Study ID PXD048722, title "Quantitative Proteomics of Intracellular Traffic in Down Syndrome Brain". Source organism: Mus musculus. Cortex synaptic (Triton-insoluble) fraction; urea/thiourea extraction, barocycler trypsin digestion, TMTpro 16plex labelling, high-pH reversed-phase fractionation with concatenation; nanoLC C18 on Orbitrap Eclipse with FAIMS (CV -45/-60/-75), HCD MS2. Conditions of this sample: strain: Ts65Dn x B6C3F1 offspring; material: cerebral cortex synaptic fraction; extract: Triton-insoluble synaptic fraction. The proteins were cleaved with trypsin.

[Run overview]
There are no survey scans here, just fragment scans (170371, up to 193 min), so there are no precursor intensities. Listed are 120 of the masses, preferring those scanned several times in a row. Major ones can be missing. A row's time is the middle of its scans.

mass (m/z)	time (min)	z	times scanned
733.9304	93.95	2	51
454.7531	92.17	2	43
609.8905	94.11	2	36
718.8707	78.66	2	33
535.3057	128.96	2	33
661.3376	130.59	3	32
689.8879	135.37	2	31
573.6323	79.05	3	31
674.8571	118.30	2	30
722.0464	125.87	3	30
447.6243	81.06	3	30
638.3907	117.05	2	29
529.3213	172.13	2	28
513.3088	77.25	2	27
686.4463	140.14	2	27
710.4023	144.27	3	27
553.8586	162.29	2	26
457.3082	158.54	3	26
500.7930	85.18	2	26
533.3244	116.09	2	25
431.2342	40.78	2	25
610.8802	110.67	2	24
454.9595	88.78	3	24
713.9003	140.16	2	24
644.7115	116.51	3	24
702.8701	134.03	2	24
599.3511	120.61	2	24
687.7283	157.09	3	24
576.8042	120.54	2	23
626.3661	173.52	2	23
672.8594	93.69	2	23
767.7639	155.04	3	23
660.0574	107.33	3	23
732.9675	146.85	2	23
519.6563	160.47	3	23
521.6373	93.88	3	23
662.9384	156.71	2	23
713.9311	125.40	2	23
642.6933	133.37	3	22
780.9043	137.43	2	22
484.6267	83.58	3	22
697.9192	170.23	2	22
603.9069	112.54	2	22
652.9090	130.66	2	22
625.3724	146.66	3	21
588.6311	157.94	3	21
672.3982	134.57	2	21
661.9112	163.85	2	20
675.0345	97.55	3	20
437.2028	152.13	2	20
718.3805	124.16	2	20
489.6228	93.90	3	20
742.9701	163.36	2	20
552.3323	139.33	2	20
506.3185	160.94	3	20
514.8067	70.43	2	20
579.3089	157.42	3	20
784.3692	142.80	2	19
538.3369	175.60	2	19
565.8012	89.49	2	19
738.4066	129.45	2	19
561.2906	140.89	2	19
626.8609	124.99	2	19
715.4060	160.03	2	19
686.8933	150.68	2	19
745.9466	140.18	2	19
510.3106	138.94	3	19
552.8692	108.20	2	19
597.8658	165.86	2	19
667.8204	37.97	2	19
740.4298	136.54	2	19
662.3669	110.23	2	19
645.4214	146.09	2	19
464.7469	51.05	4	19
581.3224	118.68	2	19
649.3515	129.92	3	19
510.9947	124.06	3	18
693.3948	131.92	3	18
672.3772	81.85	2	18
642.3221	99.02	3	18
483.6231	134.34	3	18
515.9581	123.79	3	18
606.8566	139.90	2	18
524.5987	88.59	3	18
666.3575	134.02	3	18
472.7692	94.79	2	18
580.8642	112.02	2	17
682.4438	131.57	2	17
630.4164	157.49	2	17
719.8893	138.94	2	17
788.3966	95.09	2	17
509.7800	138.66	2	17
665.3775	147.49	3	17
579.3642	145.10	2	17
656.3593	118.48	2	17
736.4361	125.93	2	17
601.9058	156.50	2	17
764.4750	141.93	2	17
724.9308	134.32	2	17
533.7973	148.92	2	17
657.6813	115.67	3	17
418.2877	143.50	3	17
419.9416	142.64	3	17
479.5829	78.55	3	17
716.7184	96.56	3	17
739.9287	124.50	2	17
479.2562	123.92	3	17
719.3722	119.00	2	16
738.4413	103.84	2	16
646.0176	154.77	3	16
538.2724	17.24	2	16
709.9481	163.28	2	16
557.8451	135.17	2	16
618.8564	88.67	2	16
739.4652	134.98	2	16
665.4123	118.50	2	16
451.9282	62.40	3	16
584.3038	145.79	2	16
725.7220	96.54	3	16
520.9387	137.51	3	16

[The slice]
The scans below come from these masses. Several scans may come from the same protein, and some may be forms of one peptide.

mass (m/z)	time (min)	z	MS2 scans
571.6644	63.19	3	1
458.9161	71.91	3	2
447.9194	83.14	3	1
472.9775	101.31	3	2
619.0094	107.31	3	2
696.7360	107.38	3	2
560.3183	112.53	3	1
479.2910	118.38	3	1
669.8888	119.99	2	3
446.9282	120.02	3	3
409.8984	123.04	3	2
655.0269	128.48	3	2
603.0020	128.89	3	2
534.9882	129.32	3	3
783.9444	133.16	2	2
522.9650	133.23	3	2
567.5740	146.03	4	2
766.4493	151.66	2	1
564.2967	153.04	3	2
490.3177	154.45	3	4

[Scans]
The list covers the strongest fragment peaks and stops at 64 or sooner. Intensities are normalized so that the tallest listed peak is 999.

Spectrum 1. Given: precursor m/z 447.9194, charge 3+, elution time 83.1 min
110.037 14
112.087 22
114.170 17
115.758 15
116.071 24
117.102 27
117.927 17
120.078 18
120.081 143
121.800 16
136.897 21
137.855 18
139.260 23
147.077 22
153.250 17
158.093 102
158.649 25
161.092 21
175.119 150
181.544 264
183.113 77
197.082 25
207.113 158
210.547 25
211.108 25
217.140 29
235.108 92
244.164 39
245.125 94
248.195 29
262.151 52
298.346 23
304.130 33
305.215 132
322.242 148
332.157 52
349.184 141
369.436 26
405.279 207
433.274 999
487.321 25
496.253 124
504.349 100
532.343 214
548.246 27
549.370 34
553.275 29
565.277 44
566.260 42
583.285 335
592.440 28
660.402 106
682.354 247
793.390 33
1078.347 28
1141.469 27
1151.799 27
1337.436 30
Likeliest peptide: (tmtpro)-QVQVSFSSR (99%)
Fragment assignments:
y1 +R: 175.119
y2 +S: 262.151
y3 +S: 349.184
y4 +F: 496.253
y5 +S: 583.285
y6 +V: 682.354
b1 +(tmtpro)-Q: 433.274
b2 +V: 532.343
b3 +Q: 660.402
y1-NH3: 158.093
y2-NH3: 245.125
y3-NH3: 332.157
y5-H2O: 565.277
y5-NH3: 566.260
y7-NH3: 793.390
a1: 405.279
a2: 504.349
SF-CO internal: 207.113
SF internal: 235.108
immonium R-NH3: 112.087
immonium F: 120.081
tag ion: 305.215

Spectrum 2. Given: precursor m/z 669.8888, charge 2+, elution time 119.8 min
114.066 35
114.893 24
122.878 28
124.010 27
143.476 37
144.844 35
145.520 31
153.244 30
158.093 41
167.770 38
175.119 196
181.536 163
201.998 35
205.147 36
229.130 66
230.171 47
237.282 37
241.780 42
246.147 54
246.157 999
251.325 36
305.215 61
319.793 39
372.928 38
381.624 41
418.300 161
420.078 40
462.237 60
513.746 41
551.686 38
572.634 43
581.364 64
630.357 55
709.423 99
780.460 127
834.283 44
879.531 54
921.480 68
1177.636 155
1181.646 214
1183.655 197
Likeliest peptide: (tmtpro)-LYQAVVDAR (99%)
Fragment assignments:
y1 +R: 175.119
y2 +A: 246.157
y6: 630.357
y8 +YQ: 921.480
b1 +(tmtpro)-L: 418.300
b2 +Y: 581.364
b3 +Q: 709.423
b4 +A: 780.460
b5 +V: 879.531
y1-NH3: 158.093
y2-NH3: 229.130
YQAV internal: 462.237
tag ion: 305.215

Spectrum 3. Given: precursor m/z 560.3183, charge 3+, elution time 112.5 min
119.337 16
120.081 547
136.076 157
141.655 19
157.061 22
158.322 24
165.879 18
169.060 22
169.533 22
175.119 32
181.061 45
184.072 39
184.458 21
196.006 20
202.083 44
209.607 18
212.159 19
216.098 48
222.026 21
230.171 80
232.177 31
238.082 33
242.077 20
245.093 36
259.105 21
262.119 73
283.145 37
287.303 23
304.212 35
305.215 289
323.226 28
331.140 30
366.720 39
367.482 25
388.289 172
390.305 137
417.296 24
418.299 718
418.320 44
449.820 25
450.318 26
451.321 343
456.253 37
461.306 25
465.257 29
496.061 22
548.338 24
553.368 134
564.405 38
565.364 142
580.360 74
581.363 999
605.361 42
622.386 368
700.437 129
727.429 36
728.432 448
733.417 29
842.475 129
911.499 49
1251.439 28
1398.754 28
Likeliest peptide: (tmtpro)-LYFNSQGNK(tmtpro) (99%)
Fragment assignments:
y1 +K(tmtpro): 451.321
y2 +N: 565.364
y3 +G: 622.386
b1 +(tmtpro)-L: 418.299
b2 +Y: 581.363
b3 +F: 728.432
b4 +N: 842.475
y2-NH3: 548.338
y3-NH3: 605.361
y4-NH3: 733.417
b5-H2O: 911.499
a1: 390.305
a2: 553.368
a3: 700.437
NS-H2O internal: 184.072
NS internal: 202.083
SQ internal: 216.098
FN internal: 262.119
immonium F: 120.081
immonium Y: 136.076
tag ion: 305.215

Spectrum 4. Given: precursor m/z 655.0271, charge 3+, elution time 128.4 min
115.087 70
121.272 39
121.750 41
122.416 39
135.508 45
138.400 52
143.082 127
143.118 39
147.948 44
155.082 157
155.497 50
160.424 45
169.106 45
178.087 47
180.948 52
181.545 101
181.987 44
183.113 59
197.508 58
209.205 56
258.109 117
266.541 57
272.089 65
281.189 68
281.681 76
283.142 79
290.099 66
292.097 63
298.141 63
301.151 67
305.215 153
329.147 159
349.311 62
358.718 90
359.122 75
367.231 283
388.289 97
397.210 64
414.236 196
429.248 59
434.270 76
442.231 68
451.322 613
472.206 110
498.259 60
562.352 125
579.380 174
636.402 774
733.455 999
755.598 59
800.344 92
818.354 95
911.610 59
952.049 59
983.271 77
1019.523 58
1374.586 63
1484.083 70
Likeliest peptide: AAEGISSDSLLSVPGQK(tmtpro) (99%)
Fragment assignments:
y1 +K(tmtpro): 451.322
y2 +Q: 579.380
y3 +G: 636.402
y4 +P: 733.455
y4^2: 367.231
b2 +AA: 143.082
b4 +EG: 329.147
b5 +I: 442.231
b9: 818.354
y2-NH3: 562.352
y2-NH3^2: 281.681
y4-NH3^2: 358.718
b9-H2O: 800.344
a2: 115.087
a4: 301.151
a5: 414.236
PG internal: 155.082
AEG internal: 258.109
SSD-H2O internal: 272.089
PGQ internal: 283.142
SSD internal: 290.099
tag ion: 305.215

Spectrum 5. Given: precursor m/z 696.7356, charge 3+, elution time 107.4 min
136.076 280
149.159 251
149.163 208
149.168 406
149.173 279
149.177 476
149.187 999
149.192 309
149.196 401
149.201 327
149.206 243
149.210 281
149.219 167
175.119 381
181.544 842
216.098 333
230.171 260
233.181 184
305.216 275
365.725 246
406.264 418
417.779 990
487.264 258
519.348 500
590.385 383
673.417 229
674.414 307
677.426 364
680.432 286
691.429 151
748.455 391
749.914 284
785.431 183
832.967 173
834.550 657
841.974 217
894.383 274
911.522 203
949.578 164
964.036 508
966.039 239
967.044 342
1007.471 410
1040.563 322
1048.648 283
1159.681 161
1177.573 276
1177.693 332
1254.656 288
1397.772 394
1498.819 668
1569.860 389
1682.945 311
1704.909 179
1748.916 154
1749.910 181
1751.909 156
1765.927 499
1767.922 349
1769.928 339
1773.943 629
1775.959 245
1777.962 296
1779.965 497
Likeliest peptide: (tmtpro)-TLATGYEVDGGK(tmtpro)LR (99%)
Fragment assignments:
y1 +R: 175.119
y5: 834.550
y5^2: 417.779
y6 +D: 949.578
y7 +V: 1048.648
y8 +E: 1177.693
y10 +GY: 1397.772
y11 +T: 1498.819
y11^2: 749.914
y12 +A: 1569.860
y12^2: 785.431
y13 +L: 1682.945
y13^2: 841.974
b1 +(tmtpro)-T: 406.264
b2 +L: 519.348
b3 +A: 590.385
b4 +T: 691.429
b5 +G: 748.455
b6 +Y: 911.522
b7 +E: 1040.563
b9 +VD: 1254.656
y8-H2O: 1159.681
y13-H2O^2: 832.967
b4-H2O: 673.417
immonium Y: 136.076
tag ion: 305.216

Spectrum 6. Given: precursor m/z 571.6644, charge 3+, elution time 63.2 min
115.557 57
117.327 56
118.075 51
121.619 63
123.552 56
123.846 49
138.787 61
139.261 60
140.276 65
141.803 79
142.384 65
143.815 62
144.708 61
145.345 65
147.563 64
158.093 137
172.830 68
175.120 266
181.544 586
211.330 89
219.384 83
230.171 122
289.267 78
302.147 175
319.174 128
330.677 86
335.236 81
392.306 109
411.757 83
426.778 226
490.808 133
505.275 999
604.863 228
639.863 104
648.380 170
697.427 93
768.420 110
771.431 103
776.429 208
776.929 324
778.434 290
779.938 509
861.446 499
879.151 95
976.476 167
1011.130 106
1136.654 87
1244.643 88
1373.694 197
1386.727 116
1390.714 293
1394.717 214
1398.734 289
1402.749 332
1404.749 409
Likeliest peptide: (tmtpro)-K(tmtpro)DQLDSVSGR (99%)
Fragment assignments:
y1 +R: 175.120
y3 +SG: 319.174
y5 +SV: 505.275
y8 +QLD: 861.446
y9 +D: 976.476
b2^2 +(tmtpro)-K(tmtpro)D: 426.778
b3^2 +Q: 490.808
b5^2 +LD: 604.863
b6^2 +S: 648.380
y1-NH3: 158.093
y3-NH3: 302.147
b6-NH3^2: 639.863

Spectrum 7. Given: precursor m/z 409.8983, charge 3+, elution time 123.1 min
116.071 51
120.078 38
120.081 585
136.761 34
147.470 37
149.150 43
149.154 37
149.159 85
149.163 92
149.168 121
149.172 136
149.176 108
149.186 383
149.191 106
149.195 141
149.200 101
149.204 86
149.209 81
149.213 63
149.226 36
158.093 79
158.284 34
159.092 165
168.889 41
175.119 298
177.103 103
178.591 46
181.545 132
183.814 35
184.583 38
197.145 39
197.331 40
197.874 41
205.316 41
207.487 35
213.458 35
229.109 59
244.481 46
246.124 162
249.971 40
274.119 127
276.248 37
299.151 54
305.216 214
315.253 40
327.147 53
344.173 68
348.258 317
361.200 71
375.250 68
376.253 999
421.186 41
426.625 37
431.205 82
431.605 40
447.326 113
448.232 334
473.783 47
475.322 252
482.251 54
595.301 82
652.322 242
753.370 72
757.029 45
Likeliest peptide: (tmtpro)-AVTGFSWR (99%)
Fragment assignments:
y1 +R: 175.119
y2 +W: 361.200
y3 +S: 448.232
y4 +F: 595.301
y5 +G: 652.322
y6 +T: 753.370
b1 +(tmtpro)-A: 376.253
b2 +V: 475.322
y1-NH3: 158.093
y2-NH3: 344.173
y3-NH3: 431.205
a1: 348.258
a2: 447.326
SW-CO internal: 246.124
SW internal: 274.119
FSW internal: 421.186
immonium F: 120.081
immonium W: 159.092
tag ion: 305.216

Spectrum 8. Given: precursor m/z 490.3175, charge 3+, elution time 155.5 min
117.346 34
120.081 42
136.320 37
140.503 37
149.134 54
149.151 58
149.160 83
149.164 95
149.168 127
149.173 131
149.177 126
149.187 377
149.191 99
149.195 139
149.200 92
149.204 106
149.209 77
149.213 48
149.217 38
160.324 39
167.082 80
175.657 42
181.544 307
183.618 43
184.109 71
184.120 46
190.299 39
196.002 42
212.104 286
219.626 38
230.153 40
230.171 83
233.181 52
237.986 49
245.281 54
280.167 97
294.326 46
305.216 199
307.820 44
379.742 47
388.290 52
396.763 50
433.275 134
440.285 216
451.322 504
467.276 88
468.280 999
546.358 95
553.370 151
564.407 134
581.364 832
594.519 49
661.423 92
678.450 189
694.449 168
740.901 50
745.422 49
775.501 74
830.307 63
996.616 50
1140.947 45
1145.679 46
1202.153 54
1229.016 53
Likeliest peptide: (tmtpro)-YLIPNIK(tmtpro) (98%)
Fragment assignments:
y1 +K(tmtpro): 451.322
y2 +I: 564.407
y3 +N: 678.450
y4 +P: 775.501
b1 +(tmtpro)-Y: 468.280
b2 +L: 581.364
b3 +I: 694.449
y3-NH3: 661.423
y4-NH3^2: 379.742
a1: 440.285
a2: 553.370
PN-CO internal: 184.109
PN internal: 212.104
tag ion: 305.216

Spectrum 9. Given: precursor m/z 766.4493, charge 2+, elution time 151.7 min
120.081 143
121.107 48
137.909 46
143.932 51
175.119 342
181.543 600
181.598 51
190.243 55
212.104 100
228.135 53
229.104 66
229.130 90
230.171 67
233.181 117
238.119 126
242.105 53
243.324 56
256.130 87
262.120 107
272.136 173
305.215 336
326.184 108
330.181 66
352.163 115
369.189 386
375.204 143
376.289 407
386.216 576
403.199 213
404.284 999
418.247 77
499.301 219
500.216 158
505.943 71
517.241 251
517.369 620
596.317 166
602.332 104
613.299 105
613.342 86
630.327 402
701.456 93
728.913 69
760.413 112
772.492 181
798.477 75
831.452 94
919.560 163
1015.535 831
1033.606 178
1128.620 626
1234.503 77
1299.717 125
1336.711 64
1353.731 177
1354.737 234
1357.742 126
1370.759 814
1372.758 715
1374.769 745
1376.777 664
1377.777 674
Likeliest peptide: (tmtpro)-VLPSAFNIPNR (99%)
Fragment assignments:
y1 +R: 175.119
y3 +PN: 386.216
y4 +I: 499.301
y5 +N: 613.342
y6 +F: 760.413
y7 +A: 831.452
y9 +PS: 1015.535
y10 +L: 1128.620
b1 +(tmtpro)-V: 404.284
b2 +L: 517.369
b4 +PS: 701.456
b5 +A: 772.492
b6 +F: 919.560
b7 +N: 1033.606
y2-NH3: 272.136
y3-NH3: 369.189
y5-NH3: 596.317
a1: 376.289
PN internal: 212.104
NI internal: 228.135
PSA-H2O internal: 238.119
PSA internal: 256.130
FN internal: 262.120
FNI internal: 375.204
PSAF internal: 403.199
PSAFN internal: 517.241
PSAFNI internal: 630.327
immonium F: 120.081
tag ion: 305.215

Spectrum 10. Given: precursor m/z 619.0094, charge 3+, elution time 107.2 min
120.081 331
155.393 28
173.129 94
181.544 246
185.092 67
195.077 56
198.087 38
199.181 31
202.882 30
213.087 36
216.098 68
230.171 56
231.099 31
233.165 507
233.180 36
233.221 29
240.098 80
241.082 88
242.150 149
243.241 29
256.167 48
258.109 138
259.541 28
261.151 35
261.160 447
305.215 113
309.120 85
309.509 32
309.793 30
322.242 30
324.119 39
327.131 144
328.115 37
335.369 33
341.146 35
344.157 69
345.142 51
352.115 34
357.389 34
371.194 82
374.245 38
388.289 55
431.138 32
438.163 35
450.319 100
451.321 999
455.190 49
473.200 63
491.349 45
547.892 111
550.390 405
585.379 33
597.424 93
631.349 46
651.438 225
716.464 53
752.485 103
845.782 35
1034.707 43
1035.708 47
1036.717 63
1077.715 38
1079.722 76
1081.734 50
Likeliest peptide: FLLQESQQETTVK(tmtpro) (99%)
Fragment assignments:
y1 +K(tmtpro): 451.321
y2 +V: 550.390
y3 +T: 651.438
y4 +T: 752.485
b2 +FL: 261.160
b3 +L: 374.245
b5 +QE: 631.349
a2: 233.165
SQ-H2O internal: 198.087
ET-H2O internal: 213.087
SQ internal: 216.098
ET internal: 231.099
QE-H2O internal: 240.098
LQ internal: 242.150
QE internal: 258.109
QES-H2O internal: 327.131
SQQ internal: 344.157
QES internal: 345.142
LQE internal: 371.194
QESQ internal: 473.200
immonium F: 120.081
tag ion: 305.215

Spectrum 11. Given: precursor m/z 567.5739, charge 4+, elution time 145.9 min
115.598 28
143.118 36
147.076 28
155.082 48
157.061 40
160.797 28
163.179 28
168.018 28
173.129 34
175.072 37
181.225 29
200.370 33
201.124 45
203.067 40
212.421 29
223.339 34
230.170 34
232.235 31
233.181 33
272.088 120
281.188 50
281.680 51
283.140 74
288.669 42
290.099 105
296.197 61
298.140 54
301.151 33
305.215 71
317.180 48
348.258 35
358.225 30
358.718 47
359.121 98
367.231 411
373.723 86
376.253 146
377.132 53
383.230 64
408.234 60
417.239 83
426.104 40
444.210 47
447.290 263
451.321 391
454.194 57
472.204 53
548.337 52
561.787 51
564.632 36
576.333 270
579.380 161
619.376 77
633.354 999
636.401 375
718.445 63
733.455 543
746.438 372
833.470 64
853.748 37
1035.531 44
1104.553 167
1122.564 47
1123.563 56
Against scan 4, the neutral mass is about 304.21 Da heavier. Recurring here: that scan's y1, y2, y3, y4 and y4^2. Shifted by that mass: that scan's b2 to 447.290, b4 to 633.354, b5 to 746.438, b9 to 1122.564.
Likeliest peptide: (tmtpro)-AAEGISSDSLLSVPGQK(tmtpro) (99%)
Fragment assignments:
y1 +K(tmtpro): 451.321
y2 +Q: 579.380
y3 +G: 636.401
y4 +P: 733.455
y4^2: 367.231
b1 +(tmtpro)-A: 376.253
b2 +A: 447.290
b3 +E: 576.333
b4 +G: 633.354
b5 +I: 746.438
b6 +S: 833.470
b8 +SD: 1035.531
b9 +S: 1122.564
y2-NH3^2: 281.680
y3-NH3: 619.376
y4-NH3^2: 358.718
b9-H2O: 1104.553
a1: 348.258
a3: 548.337
a5: 718.445
SS-CO internal: 147.076
PG internal: 155.082
SS-H2O internal: 157.061
IS-CO internal: 173.129
SS internal: 175.072
IS internal: 201.124
SD internal: 203.067
SSD-H2O internal: 272.088
PGQ internal: 283.140
SSD internal: 290.099
SSDS internal: 377.132
tag ion: 305.215
b9 M+1: 1123.563

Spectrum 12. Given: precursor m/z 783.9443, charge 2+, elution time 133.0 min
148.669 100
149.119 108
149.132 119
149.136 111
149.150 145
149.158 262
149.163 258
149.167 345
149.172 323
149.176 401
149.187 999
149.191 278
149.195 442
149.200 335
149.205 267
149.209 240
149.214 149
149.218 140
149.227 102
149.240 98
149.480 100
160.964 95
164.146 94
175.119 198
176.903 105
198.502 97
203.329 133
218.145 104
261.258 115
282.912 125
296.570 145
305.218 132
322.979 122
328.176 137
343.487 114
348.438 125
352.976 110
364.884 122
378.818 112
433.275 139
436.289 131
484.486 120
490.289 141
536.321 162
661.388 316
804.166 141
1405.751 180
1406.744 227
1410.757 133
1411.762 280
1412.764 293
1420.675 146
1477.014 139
Likeliest peptide: (tmtpro)-QEVLQETFIR (90%)
Fragment assignments:
y1 +R: 175.119
y4 +TFI: 536.321
b1 +(tmtpro)-Q: 433.275
b3 +EV: 661.388

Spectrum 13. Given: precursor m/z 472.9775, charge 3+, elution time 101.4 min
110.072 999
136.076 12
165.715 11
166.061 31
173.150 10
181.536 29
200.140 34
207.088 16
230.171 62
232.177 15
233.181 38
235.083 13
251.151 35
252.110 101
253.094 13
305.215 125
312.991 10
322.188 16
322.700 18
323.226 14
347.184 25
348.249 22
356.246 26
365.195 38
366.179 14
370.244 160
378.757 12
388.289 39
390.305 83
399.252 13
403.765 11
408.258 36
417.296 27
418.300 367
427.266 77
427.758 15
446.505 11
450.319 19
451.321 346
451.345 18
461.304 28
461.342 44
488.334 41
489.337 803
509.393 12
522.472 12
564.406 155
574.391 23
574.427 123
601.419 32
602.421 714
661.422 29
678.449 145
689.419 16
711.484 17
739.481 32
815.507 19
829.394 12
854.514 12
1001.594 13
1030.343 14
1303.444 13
Likeliest peptide: (tmtpro)-LALHNIK(tmtpro) (99%)
Fragment assignments:
y1 +K(tmtpro): 451.321
y2 +I: 564.406
y3 +N: 678.449
y4 +H: 815.507
y4^2: 408.258
b1 +(tmtpro)-L: 418.300
b2 +A: 489.337
b3 +L: 602.421
b4 +H: 739.481
b4^2: 370.244
b5^2 +N: 427.266
y3-NH3: 661.422
a1: 390.305
a2: 461.342
a3: 574.427
a4: 711.484
LH internal: 251.151
HN internal: 252.110
ALH internal: 322.188
LHN internal: 365.195
immonium H: 110.072
tag ion: 305.215

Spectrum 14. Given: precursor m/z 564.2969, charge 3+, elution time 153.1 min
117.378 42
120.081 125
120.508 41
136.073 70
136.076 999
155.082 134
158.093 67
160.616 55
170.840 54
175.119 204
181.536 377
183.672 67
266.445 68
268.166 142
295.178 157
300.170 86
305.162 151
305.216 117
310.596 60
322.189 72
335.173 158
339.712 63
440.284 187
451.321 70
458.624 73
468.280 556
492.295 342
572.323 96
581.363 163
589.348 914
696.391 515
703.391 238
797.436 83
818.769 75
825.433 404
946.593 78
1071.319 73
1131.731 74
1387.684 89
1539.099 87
Likeliest peptide: (tmtpro)-YLDEYNPGIFR (99%)
Fragment assignments:
y1 +R: 175.119
y2 +F: 322.189
y4 +GI: 492.295
y5 +P: 589.348
y5^2: 295.178
y6 +N: 703.391
b1 +(tmtpro)-Y: 468.280
b2 +L: 581.363
b3 +D: 696.391
b4 +E: 825.433
y1-NH3: 158.093
y2-NH3: 305.162
y5-NH3: 572.323
a1: 440.284
a4: 797.436
PG internal: 155.082
PGI internal: 268.166
immonium F: 120.081
immonium Y: 136.076
tag ion: 305.216

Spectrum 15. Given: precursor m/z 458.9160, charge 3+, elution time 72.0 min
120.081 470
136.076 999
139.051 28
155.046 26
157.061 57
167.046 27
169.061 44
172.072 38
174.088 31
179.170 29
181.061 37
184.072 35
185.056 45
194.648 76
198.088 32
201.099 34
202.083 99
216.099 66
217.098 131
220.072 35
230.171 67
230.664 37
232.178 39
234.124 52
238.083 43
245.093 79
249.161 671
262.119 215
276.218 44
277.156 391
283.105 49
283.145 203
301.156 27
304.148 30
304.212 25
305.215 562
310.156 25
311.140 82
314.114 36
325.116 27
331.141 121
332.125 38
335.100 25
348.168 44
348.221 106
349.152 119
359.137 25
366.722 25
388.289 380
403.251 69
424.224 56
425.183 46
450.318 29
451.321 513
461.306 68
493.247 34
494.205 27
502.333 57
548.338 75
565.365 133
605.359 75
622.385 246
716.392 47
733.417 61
Compared with scan 3, this peptide measures about 304.21 Da lighter. The peaks in common include that scan's y1, y2 and y3. Moved by the same mass: scan 3's b2 to 277.156, b3 to 424.224.
Likeliest peptide: LYFNSQGNK(tmtpro) (98%)
Fragment assignments:
y1 +K(tmtpro): 451.321
y2 +N: 565.365
y3 +G: 622.385
b2 +LY: 277.156
b3 +F: 424.224
y2-NH3: 548.338
y3-NH3: 605.359
y4-NH3: 733.417
a2: 249.161
GN internal: 172.072
NS-CO internal: 174.088
NS-H2O internal: 184.072
SQ-H2O internal: 198.088
NS internal: 202.083
SQ internal: 216.099
FN-CO internal: 234.124
FN internal: 262.119
YF-CO internal: 283.145
YF internal: 311.140
FNS-H2O internal: 331.141
FNS internal: 349.152
YFN internal: 425.183
immonium F: 120.081
immonium Y: 136.076
tag ion: 305.215

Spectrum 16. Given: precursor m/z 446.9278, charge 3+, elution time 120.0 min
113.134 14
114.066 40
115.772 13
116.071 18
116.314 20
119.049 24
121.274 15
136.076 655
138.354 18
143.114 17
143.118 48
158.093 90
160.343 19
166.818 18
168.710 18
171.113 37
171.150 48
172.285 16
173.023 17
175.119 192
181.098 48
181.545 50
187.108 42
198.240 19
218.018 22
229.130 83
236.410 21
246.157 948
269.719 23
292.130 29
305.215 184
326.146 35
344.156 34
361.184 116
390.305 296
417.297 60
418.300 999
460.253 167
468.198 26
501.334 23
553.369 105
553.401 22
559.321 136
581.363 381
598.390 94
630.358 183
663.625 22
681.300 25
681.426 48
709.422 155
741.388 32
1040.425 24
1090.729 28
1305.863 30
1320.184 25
The same neutral mass as scan 2, at another charge and at about the same time. Shared peaks include that scan's b1, b2, b3, y1, y2 and y6.
Likeliest peptide: (tmtpro)-LYQAVVDAR (99%)
Fragment assignments:
y1 +R: 175.119
y2 +A: 246.157
y3 +D: 361.184
y3^2: 181.098
y4 +V: 460.253
y5 +V: 559.321
y6 +A: 630.358
b1 +(tmtpro)-L: 418.300
b2 +Y: 581.363
b3 +Q: 709.422
y1-NH3: 158.093
y2-NH3: 229.130
y3-NH3: 344.156
y7-NH3: 741.388
a1: 390.305
a2: 553.369
a3: 681.426
AV-CO internal: 143.118
AV internal: 171.113
YQ internal: 292.130
immonium Y: 136.076
tag ion: 305.215

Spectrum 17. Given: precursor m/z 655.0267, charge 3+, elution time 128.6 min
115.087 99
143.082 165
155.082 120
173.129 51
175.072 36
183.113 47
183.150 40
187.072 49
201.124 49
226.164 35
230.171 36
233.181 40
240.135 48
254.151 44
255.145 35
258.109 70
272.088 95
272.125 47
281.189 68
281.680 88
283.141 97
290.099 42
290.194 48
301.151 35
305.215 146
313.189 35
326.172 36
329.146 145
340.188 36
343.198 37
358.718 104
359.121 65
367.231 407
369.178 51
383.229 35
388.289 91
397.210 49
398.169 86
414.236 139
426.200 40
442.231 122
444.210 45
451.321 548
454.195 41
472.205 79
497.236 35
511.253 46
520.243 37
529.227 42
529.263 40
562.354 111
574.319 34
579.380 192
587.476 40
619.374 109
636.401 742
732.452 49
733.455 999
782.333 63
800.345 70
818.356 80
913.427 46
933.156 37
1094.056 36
Same precursor as scan 4 and at about the same time. Shared peaks include that scan's b4, b5, b9, y1, y2, y3, y4 and y4^2.
Likeliest peptide: AAEGISSDSLLSVPGQK(tmtpro) (99%)
Fragment assignments:
y1 +K(tmtpro): 451.321
y1^2: 226.164
y2 +Q: 579.380
y2^2: 290.194
y3 +G: 636.401
y4 +P: 733.455
y4^2: 367.231
b2 +AA: 143.082
b3 +E: 272.125
b4 +G: 329.146
b5 +I: 442.231
b6 +S: 529.263
b9 +SDS: 818.356
y2-NH3: 562.354
y2-NH3^2: 281.680
y3-NH3: 619.374
y4-NH3^2: 358.718
b6-H2O: 511.253
b9-H2O: 800.345
b10-H2O: 913.427
a2: 115.087
a4: 301.151
a5: 414.236
PG internal: 155.082
IS-CO internal: 173.129
SS internal: 175.072
IS-H2O internal: 183.113
EG internal: 187.072
IS internal: 201.124
VPG internal: 254.151
AEG internal: 258.109
SSD-H2O internal: 272.088
PGQ internal: 283.141
SSD internal: 290.099
tag ion: 305.215

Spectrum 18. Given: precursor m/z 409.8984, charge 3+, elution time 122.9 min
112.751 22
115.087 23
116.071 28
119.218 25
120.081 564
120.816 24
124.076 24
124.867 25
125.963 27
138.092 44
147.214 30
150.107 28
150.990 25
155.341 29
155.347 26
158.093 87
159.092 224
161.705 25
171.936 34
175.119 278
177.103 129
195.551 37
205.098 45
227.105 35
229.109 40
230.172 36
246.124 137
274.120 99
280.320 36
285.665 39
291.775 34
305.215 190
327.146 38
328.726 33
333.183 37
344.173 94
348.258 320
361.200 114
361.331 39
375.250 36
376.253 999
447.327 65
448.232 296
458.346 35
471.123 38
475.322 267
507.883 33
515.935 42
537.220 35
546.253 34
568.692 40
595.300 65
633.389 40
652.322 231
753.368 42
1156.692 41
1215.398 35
The same precursor as scan 7 and at about the same time. Recurring here: scan 7's b1, b2, y1, y2, y3, y4, y5 and y6.
Likeliest peptide: (tmtpro)-AVTGFSWR (99%)
Fragment assignments:
y1 +R: 175.119
y2 +W: 361.200
y3 +S: 448.232
y4 +F: 595.300
y5 +G: 652.322
y6 +T: 753.368
b1 +(tmtpro)-A: 376.253
b2 +V: 475.322
b4 +TG: 633.389
y1-NH3: 158.093
y2-NH3: 344.173
a1: 348.258
a2: 447.327
GF-CO internal: 177.103
GF internal: 205.098
SW-CO internal: 246.124
SW internal: 274.120
immonium F: 120.081
immonium W: 159.092
tag ion: 305.215

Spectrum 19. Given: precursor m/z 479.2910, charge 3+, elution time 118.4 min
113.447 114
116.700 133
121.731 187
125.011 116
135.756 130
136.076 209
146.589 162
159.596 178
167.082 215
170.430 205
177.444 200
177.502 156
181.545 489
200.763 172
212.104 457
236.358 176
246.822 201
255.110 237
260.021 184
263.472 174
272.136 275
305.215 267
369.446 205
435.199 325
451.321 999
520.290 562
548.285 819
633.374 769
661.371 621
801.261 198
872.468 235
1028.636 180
Relative to scan 8, this peptide measures about 33.08 Da lighter. Shared peaks include that scan's y1. Moved by the same mass: that scan's b1 to 435.199 (b3 here), b2 to 548.285 (b4 here), b3 to 661.371 (b5 here).
Likeliest peptide: DRYLIPNIK(tmtpro) (99%)
Fragment assignments:
y1 +K(tmtpro): 451.321
b2 +DR: 272.136
b3 +Y: 435.199
b4 +L: 548.285
b5 +I: 661.371
b7 +PN: 872.468
b2-NH3: 255.110
a4: 520.290
a5: 633.374
immonium Y: 136.076
tag ion: 305.215

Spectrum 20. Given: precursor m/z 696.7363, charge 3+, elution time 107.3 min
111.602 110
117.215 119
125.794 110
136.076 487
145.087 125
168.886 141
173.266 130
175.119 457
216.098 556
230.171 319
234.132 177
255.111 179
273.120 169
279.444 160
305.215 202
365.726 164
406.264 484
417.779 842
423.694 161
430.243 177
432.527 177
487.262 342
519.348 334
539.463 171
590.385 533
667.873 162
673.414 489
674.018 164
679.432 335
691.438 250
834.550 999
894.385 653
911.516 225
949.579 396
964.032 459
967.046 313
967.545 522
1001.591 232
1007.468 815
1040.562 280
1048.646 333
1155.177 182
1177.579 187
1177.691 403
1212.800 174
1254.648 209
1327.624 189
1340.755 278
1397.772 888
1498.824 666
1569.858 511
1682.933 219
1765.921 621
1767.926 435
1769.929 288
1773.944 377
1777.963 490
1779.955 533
Same precursor as scan 5 and at about the same time. The peaks in common include scan 5's y5^2, y6, y7, y8, y10, y11, y12 and y13.
Likeliest peptide: (tmtpro)-TLATGYEVDGGK(tmtpro)LR (99%)
Fragment assignments:
y1 +R: 175.119
y5: 834.550
y5^2: 417.779
y6 +D: 949.579
y7 +V: 1048.646
y8 +E: 1177.691
y9 +Y: 1340.755
y10 +G: 1397.772
y11 +T: 1498.824
y12 +A: 1569.858
y13 +L: 1682.933
b1 +(tmtpro)-T: 406.264
b2 +L: 519.348
b3 +A: 590.385
b4 +T: 691.438
b6 +GY: 911.516
b7 +E: 1040.562
b9 +VD: 1254.648
immonium Y: 136.076
tag ion: 305.215

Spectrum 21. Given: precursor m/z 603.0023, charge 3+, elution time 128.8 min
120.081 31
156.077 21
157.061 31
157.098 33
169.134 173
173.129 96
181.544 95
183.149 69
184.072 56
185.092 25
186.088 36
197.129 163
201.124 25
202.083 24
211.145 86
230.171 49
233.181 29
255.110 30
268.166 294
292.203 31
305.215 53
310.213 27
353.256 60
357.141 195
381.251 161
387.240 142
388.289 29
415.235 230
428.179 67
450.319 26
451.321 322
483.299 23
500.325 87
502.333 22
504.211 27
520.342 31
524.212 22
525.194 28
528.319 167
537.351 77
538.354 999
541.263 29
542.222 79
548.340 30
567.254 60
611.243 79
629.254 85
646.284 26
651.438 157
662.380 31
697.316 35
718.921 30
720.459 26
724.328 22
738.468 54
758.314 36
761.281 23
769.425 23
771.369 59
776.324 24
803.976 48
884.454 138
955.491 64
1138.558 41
Likeliest peptide: IPVAFPSGDANSLSK(tmtpro) (99%)
Fragment assignments:
y1 +K(tmtpro): 451.321
y2 +S: 538.354
y3 +L: 651.438
y4 +S: 738.468
b2 +IP: 211.145
b3 +V: 310.213
b4 +A: 381.251
b5 +F: 528.319
b8 +PSG: 769.425
b9 +D: 884.454
b10 +A: 955.491
y2-H2O: 520.342
y4-H2O: 720.459
b3-H2O: 292.203
b12-H2O: 1138.558
a2: 183.149
a4: 353.256
a5: 500.325
PS-CO internal: 157.098
PV-CO internal: 169.134
SL-CO internal: 173.129
NS-H2O internal: 184.072
PS internal: 185.092
AN internal: 186.088
PV internal: 197.129
SL internal: 201.124
NS internal: 202.083
PVA internal: 268.166
PSGD internal: 357.141
PVAF internal: 415.235
PSGDA internal: 428.179
PSGDAN internal: 542.222
immonium F: 120.081
tag ion: 305.215

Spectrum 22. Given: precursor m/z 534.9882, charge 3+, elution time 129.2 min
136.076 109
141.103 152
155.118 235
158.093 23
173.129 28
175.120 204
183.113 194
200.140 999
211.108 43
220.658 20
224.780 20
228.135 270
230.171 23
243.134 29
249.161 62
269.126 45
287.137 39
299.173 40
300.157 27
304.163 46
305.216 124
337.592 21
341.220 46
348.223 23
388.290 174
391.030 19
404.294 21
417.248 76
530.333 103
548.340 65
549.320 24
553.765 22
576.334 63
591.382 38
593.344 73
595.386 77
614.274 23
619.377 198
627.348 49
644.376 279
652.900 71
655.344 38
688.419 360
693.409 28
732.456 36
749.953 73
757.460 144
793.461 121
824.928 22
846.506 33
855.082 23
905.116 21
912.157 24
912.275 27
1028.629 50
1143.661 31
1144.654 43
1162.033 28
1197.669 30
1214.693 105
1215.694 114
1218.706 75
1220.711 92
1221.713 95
Likeliest peptide: NIADK(tmtpro)INLIER (99%)
Fragment assignments:
y1 +R: 175.120
y2 +E: 304.163
y3 +I: 417.248
y4 +L: 530.333
y5 +N: 644.376
y6 +I: 757.460
y7^2 +K(tmtpro): 595.386
y8^2 +D: 652.900
y9^2 +A: 688.419
b2 +NI: 228.135
b3 +A: 299.173
b5 +DK(tmtpro): 846.506
y1-NH3: 158.093
y2-NH3: 287.137
y5-NH3: 627.348
b2-NH3: 211.108
a2: 200.140
IE internal: 243.134
IAD internal: 300.157
INL internal: 341.220
DK(tmtpro) internal: 548.340
ADK(tmtpro) internal: 619.377
IADK(tmtpro) internal: 732.456
tag ion: 305.216

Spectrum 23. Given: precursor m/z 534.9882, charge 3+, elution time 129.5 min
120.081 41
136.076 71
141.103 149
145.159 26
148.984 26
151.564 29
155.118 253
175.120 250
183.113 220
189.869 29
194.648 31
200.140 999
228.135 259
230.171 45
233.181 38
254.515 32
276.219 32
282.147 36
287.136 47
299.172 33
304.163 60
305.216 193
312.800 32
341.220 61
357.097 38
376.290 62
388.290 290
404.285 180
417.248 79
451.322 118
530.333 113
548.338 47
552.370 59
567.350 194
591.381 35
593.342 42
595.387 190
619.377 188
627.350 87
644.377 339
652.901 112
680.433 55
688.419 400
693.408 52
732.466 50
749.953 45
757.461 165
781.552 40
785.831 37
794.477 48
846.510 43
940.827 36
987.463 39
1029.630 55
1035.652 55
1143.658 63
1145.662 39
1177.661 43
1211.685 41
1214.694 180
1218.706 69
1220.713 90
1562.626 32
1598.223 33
Same precursor as scan 22 and at about the same time. Shared peaks include scan 22's y2, y3, y4, y5, y6, y7^2, y8^2 and y9^2.
Likeliest peptide: NIADK(tmtpro)INLIER (99%)
Fragment assignments:
y1 +R: 175.120
y2 +E: 304.163
y3 +I: 417.248
y4 +L: 530.333
y5 +N: 644.377
y6 +I: 757.461
y7^2 +K(tmtpro): 595.387
y8^2 +D: 652.901
y9^2 +A: 688.419
b2 +NI: 228.135
b3 +A: 299.172
b5 +DK(tmtpro): 846.510
y2-NH3: 287.136
y5-NH3: 627.350
b3-NH3: 282.147
a2: 200.140
INL internal: 341.220
DK(tmtpro) internal: 548.338
ADK(tmtpro) internal: 619.377
IADK(tmtpro) internal: 732.466
tag ion: 305.216

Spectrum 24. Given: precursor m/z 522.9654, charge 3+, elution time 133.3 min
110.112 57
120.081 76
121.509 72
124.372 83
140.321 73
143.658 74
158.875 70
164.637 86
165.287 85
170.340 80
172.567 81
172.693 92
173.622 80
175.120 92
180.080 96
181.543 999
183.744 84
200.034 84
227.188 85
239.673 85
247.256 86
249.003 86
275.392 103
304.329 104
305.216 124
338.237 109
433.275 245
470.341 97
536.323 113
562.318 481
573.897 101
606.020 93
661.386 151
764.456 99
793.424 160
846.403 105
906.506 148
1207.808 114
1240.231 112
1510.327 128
Same neutral mass as scan 12, at another charge and at about the same time. Shared peaks include that scan's b1, b3, y1 and y4.
Likeliest peptide: (tmtpro)-QEVLQETFIR (99%)
Fragment assignments:
y1 +R: 175.120
y4 +TFI: 536.323
y6 +QE: 793.424
y7 +L: 906.506
b1 +(tmtpro)-Q: 433.275
b2 +E: 562.318
b3 +V: 661.386
immonium F: 120.081
tag ion: 305.216

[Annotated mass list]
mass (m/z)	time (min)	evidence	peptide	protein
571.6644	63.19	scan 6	(tmtpro)-K(tmtpro)DQLDSVSGR	Dmxl2
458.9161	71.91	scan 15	LYFNSQGNK(tmtpro)	Dmxl2
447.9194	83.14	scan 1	(tmtpro)-QVQVSFSSR	Dmxl2
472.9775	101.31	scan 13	(tmtpro)-LALHNIK(tmtpro)	Dmxl2
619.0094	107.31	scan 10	FLLQESQQETTVK(tmtpro)	Dmxl2
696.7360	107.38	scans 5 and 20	(tmtpro)-TLATGYEVDGGK(tmtpro)LR	Dmxl2
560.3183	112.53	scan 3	(tmtpro)-LYFNSQGNK(tmtpro)	Dmxl2
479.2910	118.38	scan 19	DRYLIPNIK(tmtpro)	Dmxl2
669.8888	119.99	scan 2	(tmtpro)-LYQAVVDAR	Dmxl2
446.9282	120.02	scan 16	(tmtpro)-LYQAVVDAR	Dmxl2
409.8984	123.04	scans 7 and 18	(tmtpro)-AVTGFSWR	Dmxl2
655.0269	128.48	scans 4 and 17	AAEGISSDSLLSVPGQK(tmtpro)	Dmxl2
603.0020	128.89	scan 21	IPVAFPSGDANSLSK(tmtpro)	Dmxl2
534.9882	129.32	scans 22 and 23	NIADK(tmtpro)INLIER	Dmxl2
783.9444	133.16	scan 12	(tmtpro)-QEVLQETFIR	Dmxl2
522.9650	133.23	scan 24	(tmtpro)-QEVLQETFIR	Dmxl2
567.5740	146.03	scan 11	(tmtpro)-AAEGISSDSLLSVPGQK(tmtpro)	Dmxl2
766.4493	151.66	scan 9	(tmtpro)-VLPSAFNIPNR	Dmxl2
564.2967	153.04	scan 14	(tmtpro)-YLDEYNPGIFR	Dmxl2
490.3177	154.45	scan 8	(tmtpro)-YLIPNIK(tmtpro)	Dmxl2

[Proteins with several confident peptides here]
- Scans 1, 2, 3, 4, 5, 6, 7, 8, 9, 10, 11, 12, 13, 14, 15, 16, 17, 18, 19, 20, 21, 22, 23 and 24: 16 peptides of DmX-like protein 2 (Dmxl2, Q8BPN8). These scans cover residues 234-241, 526-560, 791-799, 925-941, 1159-1167, 1871-1881, 1920-1929, 2052-2065, 2176-2188, 2513-2519, 2617-2626, 2808-2816 and 3017-3027 of its 3032 residues.